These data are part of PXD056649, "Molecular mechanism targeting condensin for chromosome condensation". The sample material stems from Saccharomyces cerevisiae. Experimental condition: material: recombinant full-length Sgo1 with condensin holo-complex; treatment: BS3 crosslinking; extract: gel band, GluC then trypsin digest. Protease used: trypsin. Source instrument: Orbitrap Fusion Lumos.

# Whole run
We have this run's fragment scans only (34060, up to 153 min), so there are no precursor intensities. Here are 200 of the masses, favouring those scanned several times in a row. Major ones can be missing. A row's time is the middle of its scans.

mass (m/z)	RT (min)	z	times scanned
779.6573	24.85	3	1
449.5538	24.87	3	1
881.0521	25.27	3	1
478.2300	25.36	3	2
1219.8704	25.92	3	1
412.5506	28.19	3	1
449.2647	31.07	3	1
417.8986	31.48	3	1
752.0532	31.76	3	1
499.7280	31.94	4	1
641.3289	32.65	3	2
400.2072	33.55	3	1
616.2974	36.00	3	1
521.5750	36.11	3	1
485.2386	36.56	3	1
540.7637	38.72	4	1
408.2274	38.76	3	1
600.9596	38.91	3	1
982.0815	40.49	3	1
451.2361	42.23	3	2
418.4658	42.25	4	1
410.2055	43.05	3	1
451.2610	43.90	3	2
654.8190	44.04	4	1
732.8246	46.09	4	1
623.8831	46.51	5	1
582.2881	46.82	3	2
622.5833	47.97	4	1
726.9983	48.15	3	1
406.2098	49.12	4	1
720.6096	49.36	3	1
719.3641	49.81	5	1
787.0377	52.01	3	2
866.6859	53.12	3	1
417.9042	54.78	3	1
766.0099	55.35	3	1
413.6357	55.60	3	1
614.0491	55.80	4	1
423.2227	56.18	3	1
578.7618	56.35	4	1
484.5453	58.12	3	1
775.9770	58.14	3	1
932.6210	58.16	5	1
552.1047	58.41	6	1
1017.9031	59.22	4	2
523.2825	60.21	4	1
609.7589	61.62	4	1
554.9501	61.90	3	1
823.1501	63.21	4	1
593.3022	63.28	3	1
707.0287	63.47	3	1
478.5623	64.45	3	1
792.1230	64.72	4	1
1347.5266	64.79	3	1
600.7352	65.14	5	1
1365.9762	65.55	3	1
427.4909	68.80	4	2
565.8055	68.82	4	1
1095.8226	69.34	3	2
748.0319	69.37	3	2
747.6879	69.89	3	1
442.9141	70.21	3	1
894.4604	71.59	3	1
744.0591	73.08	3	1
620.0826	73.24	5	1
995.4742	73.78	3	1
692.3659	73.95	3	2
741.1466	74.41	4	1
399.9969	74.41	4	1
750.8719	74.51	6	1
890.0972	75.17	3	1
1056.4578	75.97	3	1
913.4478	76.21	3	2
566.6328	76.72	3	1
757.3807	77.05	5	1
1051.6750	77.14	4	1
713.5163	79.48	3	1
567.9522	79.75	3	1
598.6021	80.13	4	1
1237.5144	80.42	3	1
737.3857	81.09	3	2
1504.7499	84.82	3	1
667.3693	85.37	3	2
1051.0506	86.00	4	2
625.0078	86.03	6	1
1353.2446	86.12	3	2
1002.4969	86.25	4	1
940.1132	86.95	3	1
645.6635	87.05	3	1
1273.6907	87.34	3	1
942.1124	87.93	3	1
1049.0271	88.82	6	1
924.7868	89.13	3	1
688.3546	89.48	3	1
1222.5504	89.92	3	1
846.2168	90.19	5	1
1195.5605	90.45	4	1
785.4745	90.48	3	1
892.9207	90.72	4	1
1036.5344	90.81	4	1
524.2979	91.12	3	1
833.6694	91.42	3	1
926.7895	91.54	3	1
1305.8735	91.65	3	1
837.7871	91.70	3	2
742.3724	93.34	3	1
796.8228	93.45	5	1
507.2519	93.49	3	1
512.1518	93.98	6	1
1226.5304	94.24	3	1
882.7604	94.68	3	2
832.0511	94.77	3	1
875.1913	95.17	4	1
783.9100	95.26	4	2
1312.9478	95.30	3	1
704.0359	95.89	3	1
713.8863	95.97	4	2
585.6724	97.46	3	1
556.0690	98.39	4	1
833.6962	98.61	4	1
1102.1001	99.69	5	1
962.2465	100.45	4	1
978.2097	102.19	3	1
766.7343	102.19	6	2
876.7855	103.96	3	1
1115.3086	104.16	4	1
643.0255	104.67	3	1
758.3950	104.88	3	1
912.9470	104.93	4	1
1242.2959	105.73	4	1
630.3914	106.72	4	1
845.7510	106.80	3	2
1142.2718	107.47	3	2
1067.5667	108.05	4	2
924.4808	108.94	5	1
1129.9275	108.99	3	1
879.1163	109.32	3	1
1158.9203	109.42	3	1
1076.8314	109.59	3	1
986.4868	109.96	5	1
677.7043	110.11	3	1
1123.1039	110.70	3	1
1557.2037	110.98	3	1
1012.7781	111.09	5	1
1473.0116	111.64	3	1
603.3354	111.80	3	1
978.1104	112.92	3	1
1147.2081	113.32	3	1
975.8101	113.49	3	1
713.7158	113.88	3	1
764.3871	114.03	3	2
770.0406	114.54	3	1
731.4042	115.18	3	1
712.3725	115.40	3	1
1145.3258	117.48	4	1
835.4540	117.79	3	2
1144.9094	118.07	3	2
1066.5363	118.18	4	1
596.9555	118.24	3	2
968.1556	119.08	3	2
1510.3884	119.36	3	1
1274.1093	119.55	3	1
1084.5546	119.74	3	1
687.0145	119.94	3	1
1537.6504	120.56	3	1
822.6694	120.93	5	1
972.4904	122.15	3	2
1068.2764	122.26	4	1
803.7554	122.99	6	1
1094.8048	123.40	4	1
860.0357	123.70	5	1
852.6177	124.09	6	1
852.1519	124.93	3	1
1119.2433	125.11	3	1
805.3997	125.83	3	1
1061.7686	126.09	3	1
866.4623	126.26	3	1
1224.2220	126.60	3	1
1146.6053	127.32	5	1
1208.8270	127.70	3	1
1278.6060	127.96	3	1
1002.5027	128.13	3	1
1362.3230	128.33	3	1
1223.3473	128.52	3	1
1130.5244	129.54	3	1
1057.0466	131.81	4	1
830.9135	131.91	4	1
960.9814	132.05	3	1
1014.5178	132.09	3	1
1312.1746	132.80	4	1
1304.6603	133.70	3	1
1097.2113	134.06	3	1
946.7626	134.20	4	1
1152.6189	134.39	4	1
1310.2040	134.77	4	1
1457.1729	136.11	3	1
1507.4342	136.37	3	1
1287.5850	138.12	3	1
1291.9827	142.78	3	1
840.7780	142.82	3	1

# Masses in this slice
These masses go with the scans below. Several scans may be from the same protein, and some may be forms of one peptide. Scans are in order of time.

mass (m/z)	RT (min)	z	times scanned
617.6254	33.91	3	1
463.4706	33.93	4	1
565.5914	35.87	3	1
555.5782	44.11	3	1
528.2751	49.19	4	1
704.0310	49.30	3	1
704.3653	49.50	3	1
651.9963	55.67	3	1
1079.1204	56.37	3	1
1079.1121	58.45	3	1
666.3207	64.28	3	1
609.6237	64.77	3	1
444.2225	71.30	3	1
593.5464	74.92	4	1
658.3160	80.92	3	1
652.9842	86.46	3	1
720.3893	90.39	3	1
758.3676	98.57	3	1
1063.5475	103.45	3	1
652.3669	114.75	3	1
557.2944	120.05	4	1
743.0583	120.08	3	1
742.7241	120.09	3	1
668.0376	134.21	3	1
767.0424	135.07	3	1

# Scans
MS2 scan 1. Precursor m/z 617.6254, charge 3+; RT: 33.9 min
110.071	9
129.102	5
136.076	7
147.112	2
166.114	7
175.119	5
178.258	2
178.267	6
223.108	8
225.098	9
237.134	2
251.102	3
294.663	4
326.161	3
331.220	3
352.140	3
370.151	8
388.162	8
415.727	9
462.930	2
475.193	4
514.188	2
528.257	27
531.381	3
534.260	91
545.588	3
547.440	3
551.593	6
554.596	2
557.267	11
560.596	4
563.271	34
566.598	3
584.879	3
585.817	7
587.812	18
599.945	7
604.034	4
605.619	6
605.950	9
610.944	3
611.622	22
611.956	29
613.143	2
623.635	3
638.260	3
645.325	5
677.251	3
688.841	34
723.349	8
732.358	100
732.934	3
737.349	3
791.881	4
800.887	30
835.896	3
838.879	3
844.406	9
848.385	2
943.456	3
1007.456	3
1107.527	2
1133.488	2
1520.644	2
Peak labels: 110.071 is immonium H; 136.076 is immonium Y; 166.114 is y2 2+; 175.119 is y1; 223.108 is a2; 225.098 is SH internal; 251.102 is b2; 294.663 is y4 2+; 331.220 is y2; 370.151 is b3-H2O; 388.162 is b3; 415.727 is y6 2+; 475.193 is b4; 534.260 is y13 3+; 563.271 is y14 3+; 587.812 is y9 2+; 611.622 is parent-H2O 3+; 611.956 is parent-NH3 3+; 645.325 is y10 2+; 677.251 is b6; 688.841 is y11 2+; 723.349 is y12-H2O 2+; 732.358 is y12 2+; 791.881 is y13-H2O 2+; 800.887 is y13 2+; 835.896 is y14-NH3 2+; 838.879 is b14 2+; 844.406 is y14 2+; 1520.644 is b13
What it could be:
1. YSHSSDSKELEQERR (confidence 0.99)
From: Serine/threonine-protein kinase KSP1 (KSP1, P38691)

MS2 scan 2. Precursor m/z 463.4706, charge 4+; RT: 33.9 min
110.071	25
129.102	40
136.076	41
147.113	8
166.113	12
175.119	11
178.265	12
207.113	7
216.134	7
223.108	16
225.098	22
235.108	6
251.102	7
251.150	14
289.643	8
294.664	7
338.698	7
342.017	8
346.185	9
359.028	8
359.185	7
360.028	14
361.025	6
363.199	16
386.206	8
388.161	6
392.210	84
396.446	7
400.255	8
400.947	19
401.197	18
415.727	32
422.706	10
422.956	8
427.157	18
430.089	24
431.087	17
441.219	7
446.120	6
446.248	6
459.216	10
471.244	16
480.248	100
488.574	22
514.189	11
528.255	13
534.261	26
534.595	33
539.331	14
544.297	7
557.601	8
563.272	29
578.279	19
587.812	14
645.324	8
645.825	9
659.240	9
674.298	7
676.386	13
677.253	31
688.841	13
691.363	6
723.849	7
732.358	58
The same neutral mass as scan 1, at another charge and at about the same time. The peaks in common include that scan's y4 2+, y6 2+, y9 2+, y10 2+, y11 2+, y12 2+, y13 3+ and y14 3+.
Peak labels: 110.071 is immonium H; 136.076 is immonium Y; 166.113 is y2 2+; 175.119 is y1; 216.134 is SK internal; 223.108 is a2; 225.098 is SH internal; 251.102 is b2; 294.664 is y4 2+; 359.185 is y5 2+; 363.199 is y8 3+; 388.161 is b3; 392.210 is y9 3+; 400.947 is y13 4+; 401.197 is y13 4+ isotope; 415.727 is y6 2+; 422.706 is y14 4+; 422.956 is y14 4+ isotope; 427.157 is HSSD internal; 459.216 is parent-NH3 4+; 471.244 is y7-H2O 2+; 480.248 is y7 2+; 488.574 is y12 3+; 534.261 is y13 3+; 534.595 is y13 3+ isotope; 544.297 is y8 2+; 563.272 is y14 3+; 587.812 is y9 2+; 645.324 is y10 2+; 645.825 is y10 2+ isotope; 659.240 is b6-H2O; 677.253 is b6; 688.841 is y11 2+; 723.849 is y12-NH3 2+; 732.358 is y12 2+
What it could be:
1. YSHSSDSKELEQERR (confidence 0.99)
From: Serine/threonine-protein kinase KSP1 (KSP1, P38691)

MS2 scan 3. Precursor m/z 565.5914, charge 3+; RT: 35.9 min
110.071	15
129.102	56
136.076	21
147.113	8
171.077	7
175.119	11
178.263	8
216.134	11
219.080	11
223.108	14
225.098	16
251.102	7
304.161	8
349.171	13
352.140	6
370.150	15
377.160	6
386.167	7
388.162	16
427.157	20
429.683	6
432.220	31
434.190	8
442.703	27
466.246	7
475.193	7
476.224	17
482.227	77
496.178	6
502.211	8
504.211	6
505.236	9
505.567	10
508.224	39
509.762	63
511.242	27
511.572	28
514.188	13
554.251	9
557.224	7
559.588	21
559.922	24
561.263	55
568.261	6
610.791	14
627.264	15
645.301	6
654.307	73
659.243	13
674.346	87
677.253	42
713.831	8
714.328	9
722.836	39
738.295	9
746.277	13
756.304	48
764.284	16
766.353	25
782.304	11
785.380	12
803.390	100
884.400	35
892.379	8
Relative to scan 2, this peptide measures about 156.10 Da lighter. The peaks in common include scan 2's b2, b3, b6 and y1. Moved by the same mass, divided by the ion's charge: that scan's y8 2+ to 466.246 (y7 2+ here), y9 2+ to 509.762 (y8 2+ here), y11 2+ to 610.791 (y10 2+ here), y12 2+ to 654.307 (y11 2+ here), y13 3+ to 482.227 (y12 3+ here).
Peak labels: 110.071 is immonium H; 136.076 is immonium Y; 175.119 is y1; 216.134 is SK internal; 223.108 is a2; 225.098 is SH internal; 251.102 is b2; 304.161 is y2; 370.150 is b3-H2O; 388.162 is b3; 427.157 is HSSD internal; 432.220 is y3; 466.246 is y7 2+; 475.193 is b4; 482.227 is y12 3+; 502.211 is b9-H2O 2+; 509.762 is y8 2+; 559.588 is parent-H2O 3+; 559.922 is parent-H2O 3+ isotope; 561.263 is y4; 610.791 is y10 2+; 645.301 is y11-H2O 2+; 654.307 is y11 2+; 659.243 is b6-H2O; 674.346 is y5; 677.253 is b6; 713.831 is y12-H2O 2+; 714.328 is y12-NH3 2+; 722.836 is y12 2+; 746.277 is b7-H2O; 764.284 is b7; 766.353 is y13 2+; 785.380 is y6-H2O; 803.390 is y6; 892.379 is b8
What it could be:
1. YSHSSDSKELEQER (confidence 0.99)
From: Serine/threonine-protein kinase KSP1 (KSP1, P38691)

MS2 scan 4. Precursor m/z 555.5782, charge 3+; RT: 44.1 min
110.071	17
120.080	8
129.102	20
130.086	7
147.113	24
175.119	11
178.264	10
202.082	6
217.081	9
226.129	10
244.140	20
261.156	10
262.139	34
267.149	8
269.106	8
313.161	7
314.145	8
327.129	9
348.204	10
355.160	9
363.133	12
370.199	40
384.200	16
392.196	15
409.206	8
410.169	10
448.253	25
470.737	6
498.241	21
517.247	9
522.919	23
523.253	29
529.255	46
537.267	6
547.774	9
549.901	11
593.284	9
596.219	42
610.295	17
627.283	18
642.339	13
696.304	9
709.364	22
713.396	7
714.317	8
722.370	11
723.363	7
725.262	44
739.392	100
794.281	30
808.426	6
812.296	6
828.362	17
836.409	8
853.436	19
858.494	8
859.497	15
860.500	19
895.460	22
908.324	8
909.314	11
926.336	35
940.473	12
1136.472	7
Peak labels: 110.071 is immonium H; 129.102 is y1-H2O; 130.086 is y1-NH3; 147.113 is y1; 202.082 is SN internal; 217.081 is ES internal; 226.129 is b2-H2O; 244.140 is b2; 261.156 is y2; 269.106 is HM internal; 313.161 is b3-H3PO4; 314.145 is b6-H3PO4 2+; 348.204 is PLH internal; 363.133 is b6 2+; 370.199 is y6 2+; 384.200 is b4-H3PO4; 392.196 is y3; 470.737 is y8 2+; 498.241 is b5-H3PO4; 522.919 is parent-H3PO4 3+; 523.253 is parent-H3PO4 3+ isotope; 529.255 is y4; 549.901 is parent-NH3 3+; 593.284 is PLHMN internal; 596.219 is b5; 627.283 is b6-H3PO4; 642.339 is y5; 714.317 is b7-H3PO4; 722.370 is y6-NH3; 725.262 is b6; 739.392 is y6; 794.281 is b7-H2O; 812.296 is b7; 828.362 is b8-H3PO4; 836.409 is y7-NH3; 853.436 is y7; 908.324 is b8-H2O; 909.314 is b8-NH3; 926.336 is b8; 940.473 is y8; 1136.472 is b10
What it could be:
1. RSS[Phospho]ANESNPLHMNK (confidence 0.80)
2. RS[Phospho]SANESNPLHMNK (confidence 0.20)
The peaks do not settle the modification site.
From: Serine/threonine-protein kinase KSP1 (KSP1, P38691)

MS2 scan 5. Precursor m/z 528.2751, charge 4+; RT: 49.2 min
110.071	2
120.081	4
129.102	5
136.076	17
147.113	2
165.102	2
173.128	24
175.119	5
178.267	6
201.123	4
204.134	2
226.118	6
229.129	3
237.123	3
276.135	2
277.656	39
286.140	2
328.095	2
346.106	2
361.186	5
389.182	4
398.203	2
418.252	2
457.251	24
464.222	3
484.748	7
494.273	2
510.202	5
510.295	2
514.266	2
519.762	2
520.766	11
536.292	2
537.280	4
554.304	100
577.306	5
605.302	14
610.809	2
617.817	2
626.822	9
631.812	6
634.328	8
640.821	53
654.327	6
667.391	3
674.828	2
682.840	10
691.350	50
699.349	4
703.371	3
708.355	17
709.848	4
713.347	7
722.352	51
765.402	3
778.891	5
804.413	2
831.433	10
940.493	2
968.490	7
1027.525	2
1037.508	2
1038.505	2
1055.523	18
Peak labels: 110.071 is immonium H; 136.076 is immonium Y; 173.128 is TV-CO internal; 175.119 is y1; 201.123 is TV internal; 226.118 is PGA internal; 229.129 is y4 2+; 277.656 is y5 2+; 389.182 is PGAY internal; 457.251 is y4; 484.748 is b9 2+; 537.280 is y5-NH3; 554.304 is y5; 605.302 is b12 2+; 631.812 is b13-H2O 2+; 640.821 is b13 2+; 667.391 is y6; 703.371 is b7; 713.347 is b14-H2O 2+; 722.352 is b14 2+; 778.891 is b15 2+; 804.413 is y15 2+; 831.433 is b8; 940.493 is a9; 968.490 is b9; 1027.525 is a10; 1037.508 is b10-H2O; 1038.505 is b10-H2O isotope; 1055.523 is b10
What it could be:
1. RGSTTTVQHSPGAYIPPNAR (confidence 0.99)
From: Serine/threonine-protein kinase KSP1 (KSP1, P38691)

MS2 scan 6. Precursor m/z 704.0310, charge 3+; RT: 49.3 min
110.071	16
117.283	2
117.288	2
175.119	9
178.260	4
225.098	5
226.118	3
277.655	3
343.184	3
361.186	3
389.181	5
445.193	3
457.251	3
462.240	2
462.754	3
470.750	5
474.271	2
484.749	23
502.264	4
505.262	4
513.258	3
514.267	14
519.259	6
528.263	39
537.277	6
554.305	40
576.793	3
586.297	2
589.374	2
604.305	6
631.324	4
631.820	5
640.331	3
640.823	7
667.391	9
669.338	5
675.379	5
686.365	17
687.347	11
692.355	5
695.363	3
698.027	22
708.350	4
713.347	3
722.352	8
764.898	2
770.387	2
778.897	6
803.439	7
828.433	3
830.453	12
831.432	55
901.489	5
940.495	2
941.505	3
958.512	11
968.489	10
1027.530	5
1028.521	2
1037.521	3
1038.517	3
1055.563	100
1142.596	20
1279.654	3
Same neutral mass as scan 5, at another charge and at about the same time. Recurring here: scan 5's b13 2+, b14 2+, b15 2+, y1, y4, y5, y5 2+ and y6.
Peak labels: 110.071 is immonium H; 175.119 is y1; 225.098 is HS internal; 226.118 is PGA internal; 277.655 is y5 2+; 343.184 is b7-H2O 2+; 389.181 is PGAY internal; 457.251 is y4; 484.749 is b9 2+; 502.264 is PGAYI internal; 519.259 is b10-H2O 2+; 528.263 is b10 2+; 537.277 is y5-NH3; 554.305 is y5; 576.793 is b11 2+; 586.297 is b6-H2O; 604.305 is b6; 631.324 is y12-H2O 2+; 631.820 is b13-H2O 2+; 640.331 is y12 2+; 640.823 is b13 2+; 667.391 is y6; 698.027 is parent-H2O 3+; 713.347 is b14-H2O 2+; 722.352 is b14 2+; 770.387 is b15-NH3 2+; 778.897 is b15 2+; 803.439 is a8; 830.453 is y7; 831.432 is b8; 901.489 is y8; 940.495 is a9; 958.512 is y9; 968.489 is b9; 1037.521 is b10-H2O; 1038.517 is b10-H2O isotope; 1055.563 is y10; 1142.596 is y11; 1279.654 is y12
What it could be:
1. RGSTTTVQHSPGAYIPPNAR (confidence 0.99)
From: Serine/threonine-protein kinase KSP1 (KSP1, P38691)

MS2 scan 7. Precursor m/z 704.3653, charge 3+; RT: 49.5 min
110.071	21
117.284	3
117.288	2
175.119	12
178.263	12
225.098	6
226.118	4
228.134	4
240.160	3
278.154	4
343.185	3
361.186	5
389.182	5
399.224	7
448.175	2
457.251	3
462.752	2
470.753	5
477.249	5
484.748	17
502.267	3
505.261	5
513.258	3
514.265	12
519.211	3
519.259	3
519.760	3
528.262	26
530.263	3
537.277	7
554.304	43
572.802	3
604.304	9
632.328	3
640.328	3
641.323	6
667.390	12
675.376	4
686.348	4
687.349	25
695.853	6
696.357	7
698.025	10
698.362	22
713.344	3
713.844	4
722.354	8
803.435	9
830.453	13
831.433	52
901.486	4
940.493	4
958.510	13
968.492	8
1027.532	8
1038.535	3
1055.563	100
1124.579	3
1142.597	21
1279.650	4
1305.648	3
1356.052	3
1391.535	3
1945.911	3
Peak labels: 110.071 is immonium H; 175.119 is y1; 225.098 is HS internal; 226.118 is PGA internal; 228.134 is VQ internal; 343.185 is b7-H2O 2+; 389.182 is PGAY internal; 457.251 is y4; 484.748 is b9 2+; 502.267 is PGAYI internal; 519.259 is b10-H2O 2+; 519.760 is b10-H2O 2+ isotope; 528.262 is b10 2+; 537.277 is y5-NH3; 554.304 is y5; 604.304 is b6; 640.328 is y12 2+; 667.390 is y6; 686.348 is b7-NH3; 687.349 is b7-NH3 isotope; 695.853 is y13-NH3 2+; 696.357 is y13-NH3 2+ isotope; 698.025 is parent-H2O 3+; 698.362 is parent-NH3 3+; 713.344 is b14-H2O 2+; 713.844 is b14-NH3 2+; 722.354 is b14 2+; 803.435 is a8; 830.453 is y7; 831.433 is b8; 901.486 is y8; 940.493 is a9; 958.510 is y9; 968.492 is b9; 1038.535 is y10-NH3; 1055.563 is y10; 1124.579 is y11-H2O; 1142.597 is y11; 1279.650 is y12
What it could be:
1. RGSTTTVQHSPGAYIPPNAR via the M+1 peak (confidence 0.99)
From: Serine/threonine-protein kinase KSP1 (KSP1, P38691)

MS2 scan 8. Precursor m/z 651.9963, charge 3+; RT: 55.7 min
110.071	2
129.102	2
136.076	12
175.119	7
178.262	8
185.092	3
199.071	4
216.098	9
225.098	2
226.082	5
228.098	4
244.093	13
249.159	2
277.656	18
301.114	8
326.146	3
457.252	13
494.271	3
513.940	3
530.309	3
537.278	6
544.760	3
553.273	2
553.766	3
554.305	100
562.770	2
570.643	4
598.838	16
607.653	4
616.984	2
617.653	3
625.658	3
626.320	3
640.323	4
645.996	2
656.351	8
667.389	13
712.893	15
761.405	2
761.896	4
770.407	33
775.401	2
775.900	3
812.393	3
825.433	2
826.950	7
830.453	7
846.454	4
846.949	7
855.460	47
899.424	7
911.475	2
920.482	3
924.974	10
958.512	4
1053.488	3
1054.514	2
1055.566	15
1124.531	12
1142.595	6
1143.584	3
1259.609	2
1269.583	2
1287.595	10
Compared with scan 6, the neutral mass is about 156.10 Da lighter. The peaks in common include that scan's y4, y5, y5 2+, y6, y7, y9, y10 and y11. Shifted by that mass, divided by the ion's charge: that scan's b9 to 812.393 (b8 here), b13 2+ to 562.770 (b12 2+ here).
Peak labels: 110.071 is immonium H; 136.076 is immonium Y; 175.119 is y1; 185.092 is SP internal; 225.098 is HS internal; 228.098 is b3-H2O; 277.656 is y5 2+; 457.252 is y4; 537.278 is y5-NH3; 553.766 is b12-H2O 2+; 554.305 is y5; 562.770 is b12 2+; 645.996 is parent-H2O 3+; 667.389 is y6; 812.393 is b8; 830.453 is y7; 899.424 is b9; 958.512 is y9; 1053.488 is b11; 1055.566 is y10; 1124.531 is b12; 1142.595 is y11; 1259.609 is a13; 1269.583 is b13-H2O; 1287.595 is b13
What it could be:
1. GSTTTVQHSPGAYIPPNAR (confidence 0.99)
From: Serine/threonine-protein kinase KSP1 (KSP1, P38691)

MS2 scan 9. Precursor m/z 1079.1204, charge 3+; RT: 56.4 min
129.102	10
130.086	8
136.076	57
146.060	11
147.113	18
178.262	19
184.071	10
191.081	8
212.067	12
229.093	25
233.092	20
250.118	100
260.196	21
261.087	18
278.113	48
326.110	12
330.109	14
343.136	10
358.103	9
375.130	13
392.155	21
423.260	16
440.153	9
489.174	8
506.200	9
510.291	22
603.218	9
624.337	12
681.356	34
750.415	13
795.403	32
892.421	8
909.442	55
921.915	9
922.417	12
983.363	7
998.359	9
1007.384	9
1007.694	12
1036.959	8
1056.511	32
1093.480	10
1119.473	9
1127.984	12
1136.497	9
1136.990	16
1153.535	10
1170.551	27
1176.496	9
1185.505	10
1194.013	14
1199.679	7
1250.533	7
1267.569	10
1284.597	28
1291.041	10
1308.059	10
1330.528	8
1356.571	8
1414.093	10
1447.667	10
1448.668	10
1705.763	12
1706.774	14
Peak labels: 129.102 is y1-H2O; 130.086 is y1-NH3; 136.076 is immonium Y; 147.113 is y1; 229.093 is NN internal; 250.118 is a2; 260.196 is y2; 261.087 is b2-NH3; 278.113 is b2; 343.136 is NNN internal; 375.130 is b3-NH3; 392.155 is b3; 423.260 is y3; 489.174 is b4-NH3; 506.200 is b4; 510.291 is y4; 603.218 is b5-NH3; 624.337 is y5; 681.356 is y6; 795.403 is y7; 892.421 is y8-NH3; 909.442 is y8; 921.915 is y16 2+; 922.417 is y16 2+ isotope; 1056.511 is y9; 1127.984 is y20-NH3 2+; 1136.497 is y20 2+; 1136.990 is y20 2+ isotope; 1153.535 is y10-NH3; 1170.551 is y10; 1250.533 is y22 2+; 1267.569 is y11-NH3; 1284.597 is y11; 1447.667 is y12; 1448.668 is y12 isotope; 1705.763 is y15; 1706.774 is y15 isotope
What it could be:
1. NYNNNNNNSNNNHGSNYNNFNNGNSYIK via the M+2 peak (confidence 0.90)
From: Serine/threonine-protein kinase KSP1 (KSP1, P38691)

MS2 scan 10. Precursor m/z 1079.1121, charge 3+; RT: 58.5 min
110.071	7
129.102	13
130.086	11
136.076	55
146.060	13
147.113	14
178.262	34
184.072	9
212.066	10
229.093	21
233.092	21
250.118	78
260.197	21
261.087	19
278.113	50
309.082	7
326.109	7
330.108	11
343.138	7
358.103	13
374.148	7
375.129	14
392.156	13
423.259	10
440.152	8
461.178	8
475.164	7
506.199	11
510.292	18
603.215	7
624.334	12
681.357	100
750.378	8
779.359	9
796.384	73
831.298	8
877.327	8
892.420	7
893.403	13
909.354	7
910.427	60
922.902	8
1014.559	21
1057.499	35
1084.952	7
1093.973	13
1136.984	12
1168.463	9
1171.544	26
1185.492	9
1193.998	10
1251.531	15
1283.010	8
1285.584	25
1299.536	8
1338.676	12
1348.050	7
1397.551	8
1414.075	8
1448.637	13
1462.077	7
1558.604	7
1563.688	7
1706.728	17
Peak labels: 110.071 is immonium H; 129.102 is y1-H2O; 130.086 is y1-NH3; 136.076 is immonium Y; 147.113 is y1; 229.093 is NN internal; 250.118 is a2; 260.197 is y2; 261.087 is b2-NH3; 278.113 is b2; 343.138 is NNN internal; 374.148 is b3-H2O; 375.129 is b3-NH3; 392.156 is b3; 423.259 is y3; 506.199 is b4; 510.292 is y4; 603.215 is b5-NH3; 624.334 is y5; 681.357 is y6; 779.359 is y7-NH3; 796.384 is y7; 831.298 is b7-NH3; 892.420 is y8-H2O; 893.403 is y8-NH3; 910.427 is y8; 1057.499 is y9; 1084.952 is y19-NH3 2+; 1136.984 is y20 2+; 1171.544 is y10; 1185.492 is y21-NH3 2+; 1193.998 is y21 2+; 1285.584 is y11; 1299.536 is y23-NH3 2+; 1448.637 is y12; 1706.728 is y15
What it could be:
1. NYNNNNNNSNNNHGSNYNNFNN[Deamidated]GNSYIK via the M+1 peak (confidence 0.90)
From: Serine/threonine-protein kinase KSP1 (KSP1, P38691)

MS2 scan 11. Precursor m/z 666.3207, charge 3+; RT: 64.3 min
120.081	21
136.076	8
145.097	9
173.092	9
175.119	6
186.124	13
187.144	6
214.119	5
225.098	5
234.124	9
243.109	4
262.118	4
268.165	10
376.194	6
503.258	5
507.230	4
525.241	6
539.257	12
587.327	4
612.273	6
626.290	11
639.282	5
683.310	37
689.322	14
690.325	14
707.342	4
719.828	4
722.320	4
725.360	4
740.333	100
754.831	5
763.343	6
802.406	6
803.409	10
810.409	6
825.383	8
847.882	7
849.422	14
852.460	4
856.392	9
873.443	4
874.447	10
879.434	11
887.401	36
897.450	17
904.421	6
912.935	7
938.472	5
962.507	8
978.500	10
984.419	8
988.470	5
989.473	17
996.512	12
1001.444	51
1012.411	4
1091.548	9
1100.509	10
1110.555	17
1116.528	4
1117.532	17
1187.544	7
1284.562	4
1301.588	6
Peak labels: 120.081 is immonium F; 136.076 is immonium Y; 145.097 is a2; 173.092 is b2; 175.119 is y1; 186.124 is VN-CO internal; 214.119 is VN internal; 225.098 is SH internal; 234.124 is NF-CO internal; 262.118 is NF internal; 268.165 is b3-H2O; 376.194 is y3; 539.257 is y4; 626.290 is y5; 683.310 is y6; 719.828 is y13 2+; 722.320 is y7-H2O; 740.333 is y7; 754.831 is y14-NH3 2+; 763.343 is y14 2+; 810.409 is b8; 847.882 is y16-NH3 2+; 856.392 is y16 2+; 879.434 is b9-H2O; 887.401 is y8; 897.450 is b9; 904.421 is y17-NH3 2+; 912.935 is y17 2+; 978.500 is b10-H2O; 984.419 is y9-NH3; 996.512 is b10; 1001.444 is y9; 1100.509 is y10; 1110.555 is b11; 1187.544 is y11; 1284.562 is y12-NH3; 1301.588 is y12
What it could be:
1. ATLSVSHNSVNFGGSYNSR (confidence 0.99)
From: Serine/threonine-protein kinase KSP1 (KSP1, P38691)

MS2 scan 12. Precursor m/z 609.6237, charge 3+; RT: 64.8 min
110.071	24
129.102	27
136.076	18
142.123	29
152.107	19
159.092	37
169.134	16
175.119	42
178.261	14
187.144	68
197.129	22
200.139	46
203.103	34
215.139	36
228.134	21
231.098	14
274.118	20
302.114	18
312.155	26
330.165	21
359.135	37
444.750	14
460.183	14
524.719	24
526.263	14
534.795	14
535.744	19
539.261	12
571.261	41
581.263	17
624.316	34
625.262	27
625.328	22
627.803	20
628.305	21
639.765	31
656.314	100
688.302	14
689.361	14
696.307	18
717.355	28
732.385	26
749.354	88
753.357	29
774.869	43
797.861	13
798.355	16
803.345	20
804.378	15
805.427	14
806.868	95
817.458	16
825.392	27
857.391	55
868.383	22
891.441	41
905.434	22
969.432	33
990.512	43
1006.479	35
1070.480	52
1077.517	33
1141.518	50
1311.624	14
Peak labels: 159.092 is immonium W; 175.119 is y1; 187.144 is a2; 197.129 is b2-H2O; 203.103 is TT internal; 215.139 is b2; 274.118 is DW-CO internal; 302.114 is DW internal; 312.155 is b3-H2O; 330.165 is b3; 359.135 is DWG internal; 460.183 is TDWG internal; 535.744 is y9 2+; 539.261 is y10-CH4SO 2+; 571.261 is y10 2+; 624.316 is y12-CH4SO 2+; 625.262 is y5; 627.803 is y11 2+; 628.305 is y11 2+ isotope; 656.314 is y12 2+; 689.361 is y6-CH4SO; 717.355 is y13-CH4SO 2+; 749.354 is y13 2+; 753.357 is y6; 774.869 is y14-CH4SO 2+; 797.861 is y14-H2O 2+; 798.355 is y14-NH3 2+; 806.868 is y14 2+; 825.392 is y15-CH4SO 2+; 857.391 is y15 2+; 868.383 is y7; 905.434 is y8-CH4SO; 969.432 is y8; 1006.479 is y9-CH4SO; 1070.480 is y9; 1077.517 is y10-CH4SO; 1141.518 is y10; 1311.624 is y12
What it could be:
1. LTDWGLATTDKTSM[Oxidation]DR (confidence 0.99)
From: Serine/threonine-protein kinase KSP1 (KSP1, P38691)

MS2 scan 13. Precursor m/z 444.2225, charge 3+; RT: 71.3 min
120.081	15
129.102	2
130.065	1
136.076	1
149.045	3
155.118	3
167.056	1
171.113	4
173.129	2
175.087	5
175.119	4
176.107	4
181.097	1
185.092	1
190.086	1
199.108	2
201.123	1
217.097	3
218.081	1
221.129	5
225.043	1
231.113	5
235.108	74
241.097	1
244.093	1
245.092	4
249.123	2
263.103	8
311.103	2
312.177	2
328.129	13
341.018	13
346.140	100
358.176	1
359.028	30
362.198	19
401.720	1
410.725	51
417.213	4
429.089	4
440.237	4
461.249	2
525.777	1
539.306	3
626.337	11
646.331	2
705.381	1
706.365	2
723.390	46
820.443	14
Peak labels: 120.081 is immonium F; 171.113 is TP-CO internal; 175.119 is y1; 181.097 is TP-H2O internal; 185.092 is PS internal; 199.108 is TP internal; 221.129 is FT-CO internal; 231.113 is FT-H2O internal; 235.108 is a2; 245.092 is b2-H2O; 249.123 is FT internal; 263.103 is b2; 312.177 is y2; 362.198 is y6 2+; 401.720 is y7-H2O 2+; 410.725 is y7 2+; 440.237 is y3; 461.249 is y8 2+; 525.777 is y9-H2O 2+; 539.306 is y4; 626.337 is y5; 646.331 is PPSVQH internal; 705.381 is y6-H2O; 706.365 is y6-NH3; 723.390 is y6; 820.443 is y7
What it could be:
1. DFFTPPSVQHR (confidence 0.99)
From: Serine/threonine-protein kinase KSP1 (KSP1, P38691)

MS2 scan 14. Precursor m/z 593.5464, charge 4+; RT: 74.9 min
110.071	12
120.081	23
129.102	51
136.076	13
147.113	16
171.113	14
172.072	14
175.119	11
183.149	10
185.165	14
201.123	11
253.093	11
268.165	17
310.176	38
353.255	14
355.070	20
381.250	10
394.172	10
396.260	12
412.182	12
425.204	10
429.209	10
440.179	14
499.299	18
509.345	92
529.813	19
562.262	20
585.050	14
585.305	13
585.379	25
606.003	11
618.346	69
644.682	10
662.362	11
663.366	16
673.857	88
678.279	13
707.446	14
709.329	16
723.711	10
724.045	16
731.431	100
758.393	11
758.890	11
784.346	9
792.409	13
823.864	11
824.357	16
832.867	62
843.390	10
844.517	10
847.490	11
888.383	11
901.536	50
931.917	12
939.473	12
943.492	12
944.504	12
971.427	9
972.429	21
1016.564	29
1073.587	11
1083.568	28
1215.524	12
Peak labels: 110.071 is immonium H; 120.081 is immonium F; 129.102 is y1-H2O; 136.076 is immonium Y; 147.113 is y1; 268.165 is PLG internal; 310.176 is y2; 381.250 is PLGI internal; 396.260 is b4; 425.204 is y3; 509.345 is b5; 562.262 is y4; 707.446 is b7; 709.329 is y5; 758.393 is b14 2+; 758.890 is b14 2+ isotope; 784.346 is y12 2+; 823.864 is y13-H2O 2+; 824.357 is y13-NH3 2+; 832.867 is y13 2+; 931.917 is y15 2+; 1215.524 is y9
What it could be:
1. KPLGIPTPNTHMNNFFHDYK (confidence 0.99)
From: Serine/threonine-protein kinase KSP1 (KSP1, P38691)

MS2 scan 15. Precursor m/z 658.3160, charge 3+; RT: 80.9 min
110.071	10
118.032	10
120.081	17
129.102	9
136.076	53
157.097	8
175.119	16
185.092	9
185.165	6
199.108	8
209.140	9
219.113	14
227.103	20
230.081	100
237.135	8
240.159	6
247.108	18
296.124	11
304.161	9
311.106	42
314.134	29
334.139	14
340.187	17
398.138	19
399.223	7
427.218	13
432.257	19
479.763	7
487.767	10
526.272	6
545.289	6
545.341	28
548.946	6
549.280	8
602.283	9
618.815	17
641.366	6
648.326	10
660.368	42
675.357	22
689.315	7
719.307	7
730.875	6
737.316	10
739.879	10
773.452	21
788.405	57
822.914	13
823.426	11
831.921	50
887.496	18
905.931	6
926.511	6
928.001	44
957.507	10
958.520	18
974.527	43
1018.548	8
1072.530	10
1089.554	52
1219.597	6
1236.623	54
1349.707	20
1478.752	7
Peak labels: 120.081 is immonium F; 136.076 is immonium Y; 157.097 is SP-CO internal; 175.119 is y1; 185.092 is SP internal; 199.108 is PE-CO internal; 227.103 is PE internal; 247.108 is b2-CH4SO; 296.124 is SPE-H2O internal; 304.161 is y2; 311.106 is b2; 314.134 is SPE internal; 334.139 is b3-CH4SO; 340.187 is PEL internal; 398.138 is b3; 427.218 is SPEL internal; 432.257 is y3; 487.767 is y8 2+; 545.341 is y4; 602.283 is PELFD internal; 618.815 is y10 2+; 660.368 is y5; 675.357 is y11 2+; 689.315 is PELFDS internal; 719.307 is b6-H2O; 730.875 is y12-H2O 2+; 737.316 is b6; 739.879 is y12 2+; 773.452 is y6; 788.405 is y13 2+; 822.914 is y14-H2O 2+; 831.921 is y14 2+; 887.496 is y7; 957.507 is y8-NH3; 974.527 is y8; 1072.530 is y9-NH3; 1089.554 is y9; 1219.597 is y10-NH3; 1236.623 is y10; 1349.707 is y11; 1478.752 is y12
What it could be:
1. YM[Oxidation]SPELFDSNLDIKER (confidence 0.99)
From: Serine/threonine-protein kinase KSP1 (KSP1, P38691)

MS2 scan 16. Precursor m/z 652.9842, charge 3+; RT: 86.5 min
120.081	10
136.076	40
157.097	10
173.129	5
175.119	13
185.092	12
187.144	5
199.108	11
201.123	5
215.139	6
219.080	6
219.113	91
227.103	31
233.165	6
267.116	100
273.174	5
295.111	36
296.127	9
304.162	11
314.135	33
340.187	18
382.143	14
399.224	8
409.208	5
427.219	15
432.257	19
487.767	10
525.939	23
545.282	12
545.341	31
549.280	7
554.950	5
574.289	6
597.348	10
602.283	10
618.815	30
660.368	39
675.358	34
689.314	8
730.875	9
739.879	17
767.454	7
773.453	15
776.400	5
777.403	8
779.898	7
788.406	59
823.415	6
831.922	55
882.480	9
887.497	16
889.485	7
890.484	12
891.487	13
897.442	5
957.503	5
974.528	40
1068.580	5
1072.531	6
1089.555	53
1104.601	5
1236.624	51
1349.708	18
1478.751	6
Against scan 15, this peptide measures about 16.00 Da lighter. The peaks in common include scan 15's y10, y10 2+, y11, y11 2+, y12, y12 2+, y13 2+ and y14 2+. Moved by the same mass: that scan's b2 to 295.111, b3 to 382.143.
Peak labels: 120.081 is immonium F; 136.076 is immonium Y; 157.097 is SP-CO internal; 175.119 is y1; 185.092 is SP internal; 199.108 is PE-CO internal; 219.080 is MS internal; 227.103 is PE internal; 267.116 is a2; 273.174 is y4 2+; 295.111 is b2; 296.127 is SPE-H2O internal; 304.162 is y2; 314.135 is SPE internal; 340.187 is PEL internal; 382.143 is b3; 427.219 is SPEL internal; 432.257 is y3; 487.767 is y8 2+; 525.939 is y13 3+; 545.282 is y9 2+; 545.341 is y4; 554.950 is y14 3+; 602.283 is PELFD internal; 618.815 is y10 2+; 660.368 is y5; 675.358 is y11 2+; 689.314 is PELFDS internal; 730.875 is y12-H2O 2+; 739.879 is y12 2+; 773.453 is y6; 779.898 is y13-NH3 2+; 788.406 is y13 2+; 823.415 is y14-NH3 2+; 831.922 is y14 2+; 887.497 is y7; 897.442 is y15 2+; 957.503 is y8-NH3; 974.528 is y8; 1072.531 is y9-NH3; 1089.555 is y9; 1236.624 is y10; 1349.708 is y11; 1478.751 is y12
What it could be:
1. YMSPELFDSNLDIKER (confidence 0.99)
From: Serine/threonine-protein kinase KSP1 (KSP1, P38691)

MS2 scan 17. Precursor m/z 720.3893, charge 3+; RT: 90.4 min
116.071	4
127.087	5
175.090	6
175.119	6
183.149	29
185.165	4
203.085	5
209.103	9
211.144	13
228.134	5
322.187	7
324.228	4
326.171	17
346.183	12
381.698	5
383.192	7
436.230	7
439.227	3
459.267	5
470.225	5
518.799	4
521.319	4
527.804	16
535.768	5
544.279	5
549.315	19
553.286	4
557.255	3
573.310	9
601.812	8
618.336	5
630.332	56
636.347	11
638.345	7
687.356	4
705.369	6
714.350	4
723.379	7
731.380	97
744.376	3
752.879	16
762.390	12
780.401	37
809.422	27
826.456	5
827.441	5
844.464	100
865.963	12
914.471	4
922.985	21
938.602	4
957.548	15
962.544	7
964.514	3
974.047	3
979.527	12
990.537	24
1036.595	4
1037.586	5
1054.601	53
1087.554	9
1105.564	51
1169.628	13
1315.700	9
Peak labels: 175.119 is y1; 183.149 is PI-CO internal; 209.103 is b2; 211.144 is PI internal; 228.134 is LN internal; 322.187 is b3; 324.228 is PIL internal; 326.171 is PID internal; 346.183 is y3; 381.698 is b8-H2O 2+; 383.192 is GPID internal; 436.230 is b4; 439.227 is b9 2+; 459.267 is y4; 518.799 is y10-H2O 2+; 521.319 is a5; 527.804 is y10 2+; 544.279 is b11-H2O 2+; 549.315 is b5; 553.286 is b11 2+; 573.310 is y5; 601.812 is b12 2+; 618.336 is b6-H2O; 630.332 is y6; 636.347 is b6; 705.369 is b7-H2O; 714.350 is y7-NH3; 723.379 is b7; 731.380 is y7; 762.390 is b8-H2O; 780.401 is b8; 826.456 is y8-H2O; 827.441 is y8-NH3; 844.464 is y8; 957.548 is y9; 962.544 is a10; 990.537 is b10; 1036.595 is y10-H2O; 1054.601 is y10; 1087.554 is b11-H2O; 1105.564 is b11; 1169.628 is y11; 1315.700 is b13
What it could be:
1. AHLNLSSGPIDPILTGNIGNR (confidence 0.99)
From: Serine/threonine-protein kinase KSP1 (KSP1, P38691)

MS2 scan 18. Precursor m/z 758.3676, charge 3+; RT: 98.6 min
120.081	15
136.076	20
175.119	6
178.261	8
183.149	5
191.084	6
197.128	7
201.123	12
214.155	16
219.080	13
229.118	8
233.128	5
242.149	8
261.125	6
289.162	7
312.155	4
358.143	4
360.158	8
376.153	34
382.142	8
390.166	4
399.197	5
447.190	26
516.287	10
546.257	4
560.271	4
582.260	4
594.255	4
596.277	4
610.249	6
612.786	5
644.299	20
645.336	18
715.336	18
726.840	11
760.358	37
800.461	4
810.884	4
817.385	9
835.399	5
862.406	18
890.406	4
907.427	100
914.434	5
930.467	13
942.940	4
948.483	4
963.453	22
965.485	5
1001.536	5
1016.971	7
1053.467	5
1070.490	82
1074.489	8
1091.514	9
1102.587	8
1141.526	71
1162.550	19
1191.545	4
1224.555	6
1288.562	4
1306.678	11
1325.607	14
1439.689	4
Peak labels: 120.081 is immonium F; 136.076 is immonium Y; 214.155 is a2; 242.149 is b2; 390.166 is PYE internal; 399.197 is y3; 447.190 is GPYE internal; 546.257 is y10 2+; 644.299 is y6; 715.336 is y7; 817.385 is b7-H2O; 835.399 is b7; 862.406 is y8; 914.434 is y16 2+; 930.467 is b8-H2O; 942.940 is y17 2+; 948.483 is b8; 963.453 is y9; 1074.489 is y10-NH3; 1091.514 is y10; 1162.550 is y11; 1325.607 is y12
What it could be:
1. QIFGPYEIYAQTFAGSTHDK (confidence 0.99)
From: Serine/threonine-protein kinase KSP1 (KSP1, P38691)

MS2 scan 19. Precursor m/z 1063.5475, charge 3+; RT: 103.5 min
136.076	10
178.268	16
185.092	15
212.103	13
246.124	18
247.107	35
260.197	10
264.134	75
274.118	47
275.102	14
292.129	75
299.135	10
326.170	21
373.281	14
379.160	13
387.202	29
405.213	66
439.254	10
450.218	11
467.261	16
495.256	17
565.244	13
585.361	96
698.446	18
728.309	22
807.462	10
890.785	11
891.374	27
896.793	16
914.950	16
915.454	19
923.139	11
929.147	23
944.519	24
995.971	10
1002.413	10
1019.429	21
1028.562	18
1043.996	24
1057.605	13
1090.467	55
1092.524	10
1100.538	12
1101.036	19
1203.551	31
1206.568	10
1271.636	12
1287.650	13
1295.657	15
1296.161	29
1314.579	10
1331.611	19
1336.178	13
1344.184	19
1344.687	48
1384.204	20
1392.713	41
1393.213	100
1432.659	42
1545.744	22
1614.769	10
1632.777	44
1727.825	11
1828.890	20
Peak labels: 136.076 is immonium Y; 260.197 is y2; 264.134 is a2; 274.118 is b2-H2O; 275.102 is b2-NH3; 292.129 is b2; 326.170 is LPD internal; 373.281 is y3; 387.202 is b3-H2O; 405.213 is b3; 439.254 is LPDL internal; 585.361 is y5; 698.446 is y6; 1028.562 is y9; 1271.636 is y11; 1295.657 is y23 2+; 1296.161 is y23 2+ isotope; 1344.184 is y24 2+; 1344.687 is y24 2+ isotope; 1384.204 is y25-NH3 2+; 1392.713 is y25 2+; 1393.213 is y25 2+ isotope; 1727.825 is y15
What it could be:
1. QYIPPPLTTSLHINNNNNESNELPDLLK (confidence 0.90)
From: Serine/threonine-protein kinase KSP1 (KSP1, P38691)

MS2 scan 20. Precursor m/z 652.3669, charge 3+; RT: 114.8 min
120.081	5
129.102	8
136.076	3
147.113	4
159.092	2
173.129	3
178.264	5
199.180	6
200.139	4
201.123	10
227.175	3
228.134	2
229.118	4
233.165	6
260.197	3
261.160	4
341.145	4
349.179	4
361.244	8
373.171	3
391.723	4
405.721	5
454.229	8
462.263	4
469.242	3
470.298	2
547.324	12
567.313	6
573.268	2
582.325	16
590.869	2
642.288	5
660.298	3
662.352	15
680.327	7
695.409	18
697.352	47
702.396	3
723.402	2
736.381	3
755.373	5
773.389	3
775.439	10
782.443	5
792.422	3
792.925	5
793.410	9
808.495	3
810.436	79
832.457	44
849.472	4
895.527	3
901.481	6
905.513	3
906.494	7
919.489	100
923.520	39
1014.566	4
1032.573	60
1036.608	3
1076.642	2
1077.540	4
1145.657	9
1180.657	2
Peak labels: 129.102 is y1-H2O; 147.113 is y1; 159.092 is immonium W; 199.180 is IL-CO internal; 200.139 is NI-CO internal; 201.123 is a2; 227.175 is IL internal; 228.134 is NI internal; 229.118 is b2; 260.197 is y2; 341.145 is PEN internal; 349.179 is b6 2+; 361.244 is y3; 373.171 is SGID internal; 405.721 is b7 2+; 454.229 is PENI internal; 462.263 is b8 2+; 469.242 is KPEN internal; 547.324 is y4; 567.313 is PENIL internal; 582.325 is b11-NH3 2+; 662.352 is y5; 680.327 is b6-NH3; 697.352 is b6; 775.439 is y6; 782.443 is a7; 792.422 is b7-H2O; 793.410 is b7-NH3; 810.436 is b7; 832.457 is y7; 895.527 is a8; 901.481 is y8-H2O; 905.513 is b8-H2O; 906.494 is b8-NH3; 919.489 is y8; 923.520 is b8; 1014.566 is y9-H2O; 1032.573 is y9; 1036.608 is b9; 1145.657 is y10; 1180.657 is b11
What it could be:
1. DIKPENILISGIDWTIK (confidence 0.99)
From: Serine/threonine-protein kinase KSP1 (KSP1, P38691)

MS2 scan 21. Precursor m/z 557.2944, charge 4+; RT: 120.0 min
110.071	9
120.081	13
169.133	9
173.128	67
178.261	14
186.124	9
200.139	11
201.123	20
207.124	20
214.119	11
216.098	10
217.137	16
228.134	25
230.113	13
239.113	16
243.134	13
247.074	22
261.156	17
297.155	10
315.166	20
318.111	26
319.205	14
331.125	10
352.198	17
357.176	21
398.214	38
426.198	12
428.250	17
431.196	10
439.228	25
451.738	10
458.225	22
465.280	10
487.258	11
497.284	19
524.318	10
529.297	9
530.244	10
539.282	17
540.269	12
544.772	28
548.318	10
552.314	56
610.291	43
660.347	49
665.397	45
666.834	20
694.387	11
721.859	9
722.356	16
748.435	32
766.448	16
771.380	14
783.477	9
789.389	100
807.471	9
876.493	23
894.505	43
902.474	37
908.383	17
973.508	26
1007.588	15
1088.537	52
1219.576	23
Peak labels: 110.071 is immonium H; 173.128 is a2; 201.123 is b2; 230.113 is TQ internal; 239.113 is TH internal; 243.134 is IE internal; 247.074 is MD internal; 261.156 is y2; 318.111 is MDA internal; 352.198 is ITH internal; 398.214 is y3; 431.196 is IMDA internal; 439.228 is b4; 451.738 is y7 2+; 465.280 is ITHI internal; 487.258 is y8 2+; 497.284 is y4; 524.318 is a5; 544.772 is y9 2+; 552.314 is b5; 610.291 is y10 2+; 660.347 is y5; 665.397 is b6; 666.834 is y11 2+; 721.859 is y12-H2O 2+; 722.356 is y12-NH3 2+; 748.435 is b7-H2O; 766.448 is b7; 771.380 is y6-H2O; 789.389 is y6; 876.493 is b8-H2O; 894.505 is b8; 902.474 is y7; 973.508 is y8; 1007.588 is b9; 1088.537 is y9; 1219.576 is y10
What it could be:
1. SITHIITQIMDAIEYVHNK (confidence 0.99)
From: Serine/threonine-protein kinase KSP1 (KSP1, P38691)

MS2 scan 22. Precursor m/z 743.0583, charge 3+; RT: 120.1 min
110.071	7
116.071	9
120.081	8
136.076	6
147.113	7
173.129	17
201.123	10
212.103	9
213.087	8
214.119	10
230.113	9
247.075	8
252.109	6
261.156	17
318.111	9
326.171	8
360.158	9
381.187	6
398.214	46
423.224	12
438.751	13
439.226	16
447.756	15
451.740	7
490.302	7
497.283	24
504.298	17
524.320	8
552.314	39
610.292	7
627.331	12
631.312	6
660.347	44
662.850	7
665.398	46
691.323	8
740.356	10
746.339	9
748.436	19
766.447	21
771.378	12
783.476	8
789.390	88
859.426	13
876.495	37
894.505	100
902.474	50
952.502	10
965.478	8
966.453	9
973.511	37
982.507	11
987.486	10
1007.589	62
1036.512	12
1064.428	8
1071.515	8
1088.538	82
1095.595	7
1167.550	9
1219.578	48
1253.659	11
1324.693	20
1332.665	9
Peak labels: 110.071 is immonium H; 136.076 is immonium Y; 147.113 is y1; 173.129 is a2; 201.123 is b2; 212.103 is TQ-H2O internal; 230.113 is TQ internal; 247.075 is MD internal; 252.109 is HN internal; 261.156 is y2; 318.111 is MDA internal; 360.158 is IMD internal; 381.187 is y3-NH3; 398.214 is y3; 438.751 is b8-H2O 2+; 439.226 is b4; 447.756 is b8 2+; 451.740 is y7 2+; 497.283 is y4; 504.298 is b9 2+; 524.320 is a5; 552.314 is b5; 610.292 is y10 2+; 627.331 is b11 2+; 660.347 is y5; 662.850 is b12 2+; 665.398 is b6; 748.436 is b7-H2O; 766.447 is b7; 771.378 is y6-H2O; 789.390 is y6; 876.495 is b8-H2O; 894.505 is b8; 902.474 is y7; 973.511 is y8; 1007.589 is b9; 1071.515 is y9-NH3; 1088.538 is y9; 1219.578 is y10; 1253.659 is b11; 1324.693 is b12; 1332.665 is y11
What it could be:
1. SITHIITQIMDAIEYVHNK via the M+1 peak (confidence 0.99)
From: Serine/threonine-protein kinase KSP1 (KSP1, P38691)

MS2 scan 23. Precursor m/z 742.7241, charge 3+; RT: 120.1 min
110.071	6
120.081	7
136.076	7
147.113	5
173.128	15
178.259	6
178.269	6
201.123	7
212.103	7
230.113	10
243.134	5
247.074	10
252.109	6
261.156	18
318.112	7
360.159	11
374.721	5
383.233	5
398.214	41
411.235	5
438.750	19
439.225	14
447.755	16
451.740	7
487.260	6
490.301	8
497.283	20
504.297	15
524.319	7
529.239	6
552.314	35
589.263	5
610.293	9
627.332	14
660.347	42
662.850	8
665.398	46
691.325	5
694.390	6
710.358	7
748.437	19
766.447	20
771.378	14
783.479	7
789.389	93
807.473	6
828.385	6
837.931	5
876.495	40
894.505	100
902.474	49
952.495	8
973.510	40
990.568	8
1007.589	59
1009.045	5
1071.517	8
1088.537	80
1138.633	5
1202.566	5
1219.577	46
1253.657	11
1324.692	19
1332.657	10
The same neutral mass as scan 21, at another charge and at about the same time. The peaks in common include that scan's y6, y7, y7 2+, y8, y8 2+, y9, y10 and y10 2+.
Peak labels: 110.071 is immonium H; 136.076 is immonium Y; 147.113 is y1; 173.128 is a2; 201.123 is b2; 212.103 is TQ-H2O internal; 230.113 is TQ internal; 243.134 is IE internal; 247.074 is MD internal; 252.109 is HN internal; 261.156 is y2; 318.112 is MDA internal; 360.159 is IMD internal; 374.721 is b7-H2O 2+; 398.214 is y3; 411.235 is a4; 438.750 is b8-H2O 2+; 439.225 is b4; 447.755 is b8 2+; 451.740 is y7 2+; 487.260 is y8 2+; 497.283 is y4; 504.297 is b9 2+; 524.319 is a5; 529.239 is EYVH internal; 552.314 is b5; 610.293 is y10 2+; 627.332 is b11 2+; 660.347 is y5; 662.850 is b12 2+; 665.398 is b6; 748.437 is b7-H2O; 766.447 is b7; 771.378 is y6-H2O; 789.389 is y6; 837.931 is y14 2+; 876.495 is b8-H2O; 894.505 is b8; 902.474 is y7; 973.510 is y8; 990.568 is b9-NH3; 1007.589 is b9; 1071.517 is y9-NH3; 1088.537 is y9; 1138.633 is b10; 1219.577 is y10; 1253.657 is b11; 1324.692 is b12; 1332.657 is y11
What it could be:
1. SITHIITQIMDAIEYVHNK (confidence 0.99)
From: Serine/threonine-protein kinase KSP1 (KSP1, P38691)

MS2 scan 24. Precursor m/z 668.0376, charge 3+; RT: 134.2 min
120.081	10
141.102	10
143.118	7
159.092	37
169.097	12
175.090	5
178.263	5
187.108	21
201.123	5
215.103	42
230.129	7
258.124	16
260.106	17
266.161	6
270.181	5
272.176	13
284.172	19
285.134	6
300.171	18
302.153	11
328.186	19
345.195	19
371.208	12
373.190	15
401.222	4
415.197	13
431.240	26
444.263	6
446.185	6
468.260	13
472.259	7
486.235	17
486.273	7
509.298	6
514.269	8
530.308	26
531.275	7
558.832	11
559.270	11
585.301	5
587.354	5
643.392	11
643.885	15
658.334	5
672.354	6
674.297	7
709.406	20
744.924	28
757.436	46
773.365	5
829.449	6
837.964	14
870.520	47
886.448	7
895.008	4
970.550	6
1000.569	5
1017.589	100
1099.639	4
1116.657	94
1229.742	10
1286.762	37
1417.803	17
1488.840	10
Peak labels: 120.081 is immonium F; 159.092 is immonium W; 187.108 is a2; 215.103 is b2; 230.129 is WA-CO internal; 258.124 is WA internal; 260.106 is AMG internal; 266.161 is y2-H2O; 270.181 is GIV internal; 272.176 is LW-CO internal; 284.172 is y2; 285.134 is FH internal; 300.171 is LW internal; 302.153 is MGI internal; 328.186 is b3; 371.208 is LWA internal; 373.190 is AMGI internal; 401.222 is MGIV internal; 415.197 is DLW internal; 431.240 is y3; 446.185 is WAMG internal; 486.235 is DLWA internal; 486.273 is a4; 509.298 is y8 2+; 514.269 is b4; 530.308 is y4; 558.832 is y9 2+; 585.301 is b5; 643.392 is y5; 643.885 is y11 2+; 709.406 is y12 2+; 744.924 is y13 2+; 757.436 is y6; 773.365 is b7; 829.449 is y14-NH3 2+; 837.964 is y14 2+; 870.520 is y7; 886.448 is b8; 1000.569 is y8-NH3; 1017.589 is y8; 1099.639 is y9-NH3; 1116.657 is y9; 1229.742 is y10; 1286.762 is y11; 1417.803 is y12; 1488.840 is y13
What it could be:
1. VDLWAMGIVFLNIVFHK (confidence 0.99)
From: Serine/threonine-protein kinase KSP1 (KSP1, P38691)

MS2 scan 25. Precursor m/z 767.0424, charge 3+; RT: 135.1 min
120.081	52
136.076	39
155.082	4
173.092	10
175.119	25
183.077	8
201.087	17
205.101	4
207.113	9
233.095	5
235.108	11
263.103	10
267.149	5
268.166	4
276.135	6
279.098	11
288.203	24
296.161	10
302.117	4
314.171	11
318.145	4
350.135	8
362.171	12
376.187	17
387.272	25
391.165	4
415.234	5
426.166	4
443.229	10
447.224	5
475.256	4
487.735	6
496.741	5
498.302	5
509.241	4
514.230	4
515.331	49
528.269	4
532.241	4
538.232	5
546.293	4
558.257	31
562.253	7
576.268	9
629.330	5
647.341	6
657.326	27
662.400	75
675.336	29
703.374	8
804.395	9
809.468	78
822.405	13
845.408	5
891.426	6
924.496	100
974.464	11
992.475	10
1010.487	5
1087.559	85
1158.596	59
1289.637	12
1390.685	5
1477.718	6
Peak labels: 120.081 is immonium F; 136.076 is immonium Y; 173.092 is a2; 175.119 is y1; 183.077 is b2-H2O; 201.087 is b2; 205.101 is TM-CO internal; 207.113 is FS-CO internal; 233.095 is TM internal; 235.108 is FS internal; 263.103 is FD internal; 276.135 is FQ internal; 279.098 is YD internal; 288.203 is y2; 296.161 is b3-H2O; 314.171 is b3; 350.135 is AYD internal; 362.171 is FDV internal; 376.187 is LFD internal; 387.272 is y3; 391.165 is STMA internal; 426.166 is YDF internal; 443.229 is b4-H2O; 447.224 is ALFD internal; 475.256 is LFDV internal; 498.302 is y4-NH3; 509.241 is FDVF internal; 515.331 is y4; 538.232 is DFFQ internal; 558.257 is b5-H2O; 576.268 is b5; 647.341 is a6; 657.326 is b6-H2O; 662.400 is y5; 675.336 is b6; 804.395 is b7-H2O; 809.468 is y6; 822.405 is b7; 891.426 is b8-H2O; 924.496 is y7; 992.475 is b9-H2O; 1010.487 is b9; 1087.559 is y8; 1158.596 is y9; 1289.637 is y10; 1390.685 is y11; 1477.718 is y12
What it could be:
1. EALFDVFSTMAYDFFQVLR (confidence 0.99)
From: Serine/threonine-protein kinase KSP1 (KSP1, P38691)

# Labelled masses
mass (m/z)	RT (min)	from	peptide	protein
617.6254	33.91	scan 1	YSHSSDSKELEQERR	KSP1
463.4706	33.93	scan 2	YSHSSDSKELEQERR	KSP1
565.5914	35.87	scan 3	YSHSSDSKELEQER	KSP1
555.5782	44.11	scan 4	RSS[Phospho]ANESNPLHMNK (site uncertain)	KSP1
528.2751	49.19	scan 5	RGSTTTVQHSPGAYIPPNAR	KSP1
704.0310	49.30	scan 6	RGSTTTVQHSPGAYIPPNAR	KSP1
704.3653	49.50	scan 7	RGSTTTVQHSPGAYIPPNAR via the M+1 peak	KSP1
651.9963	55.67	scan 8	GSTTTVQHSPGAYIPPNAR	KSP1
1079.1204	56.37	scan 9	NYNNNNNNSNNNHGSNYNNFNNGNSYIK via the M+2 peak	KSP1
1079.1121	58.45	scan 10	NYNNNNNNSNNNHGSNYNNFNN[Deamidated]GNSYIK via the M+1 peak	KSP1
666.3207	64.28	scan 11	ATLSVSHNSVNFGGSYNSR	KSP1
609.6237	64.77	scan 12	LTDWGLATTDKTSM[Oxidation]DR	KSP1
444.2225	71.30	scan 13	DFFTPPSVQHR	KSP1
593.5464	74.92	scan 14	KPLGIPTPNTHMNNFFHDYK	KSP1
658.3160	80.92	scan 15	YM[Oxidation]SPELFDSNLDIKER	KSP1
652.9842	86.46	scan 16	YMSPELFDSNLDIKER	KSP1
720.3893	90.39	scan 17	AHLNLSSGPIDPILTGNIGNR	KSP1
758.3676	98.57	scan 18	QIFGPYEIYAQTFAGSTHDK	KSP1
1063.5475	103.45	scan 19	QYIPPPLTTSLHINNNNNESNELPDLLK	KSP1
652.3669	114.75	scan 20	DIKPENILISGIDWTIK	KSP1
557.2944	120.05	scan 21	SITHIITQIMDAIEYVHNK	KSP1
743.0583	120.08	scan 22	SITHIITQIMDAIEYVHNK via the M+1 peak	KSP1
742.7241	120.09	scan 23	SITHIITQIMDAIEYVHNK	KSP1
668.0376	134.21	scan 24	VDLWAMGIVFLNIVFHK	KSP1
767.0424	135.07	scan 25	EALFDVFSTMAYDFFQVLR	KSP1

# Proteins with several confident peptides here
- Scans 1, 2, 3, 4, 5, 6, 7, 8, 9, 10, 11, 12, 13, 14, 15, 16, 17, 18, 19, 20, 21, 22, 23, 24 and 25: 18 peptides of Serine/threonine-protein kinase KSP1 (KSP1, P38691). These scans cover residues 183-201, 207-239, 246-261, 270-286, 307-325, 495-514, 523-533, 551-578, 622-641, 756-783, 790-825, 863-895 and 978-997 of its 1029 residues.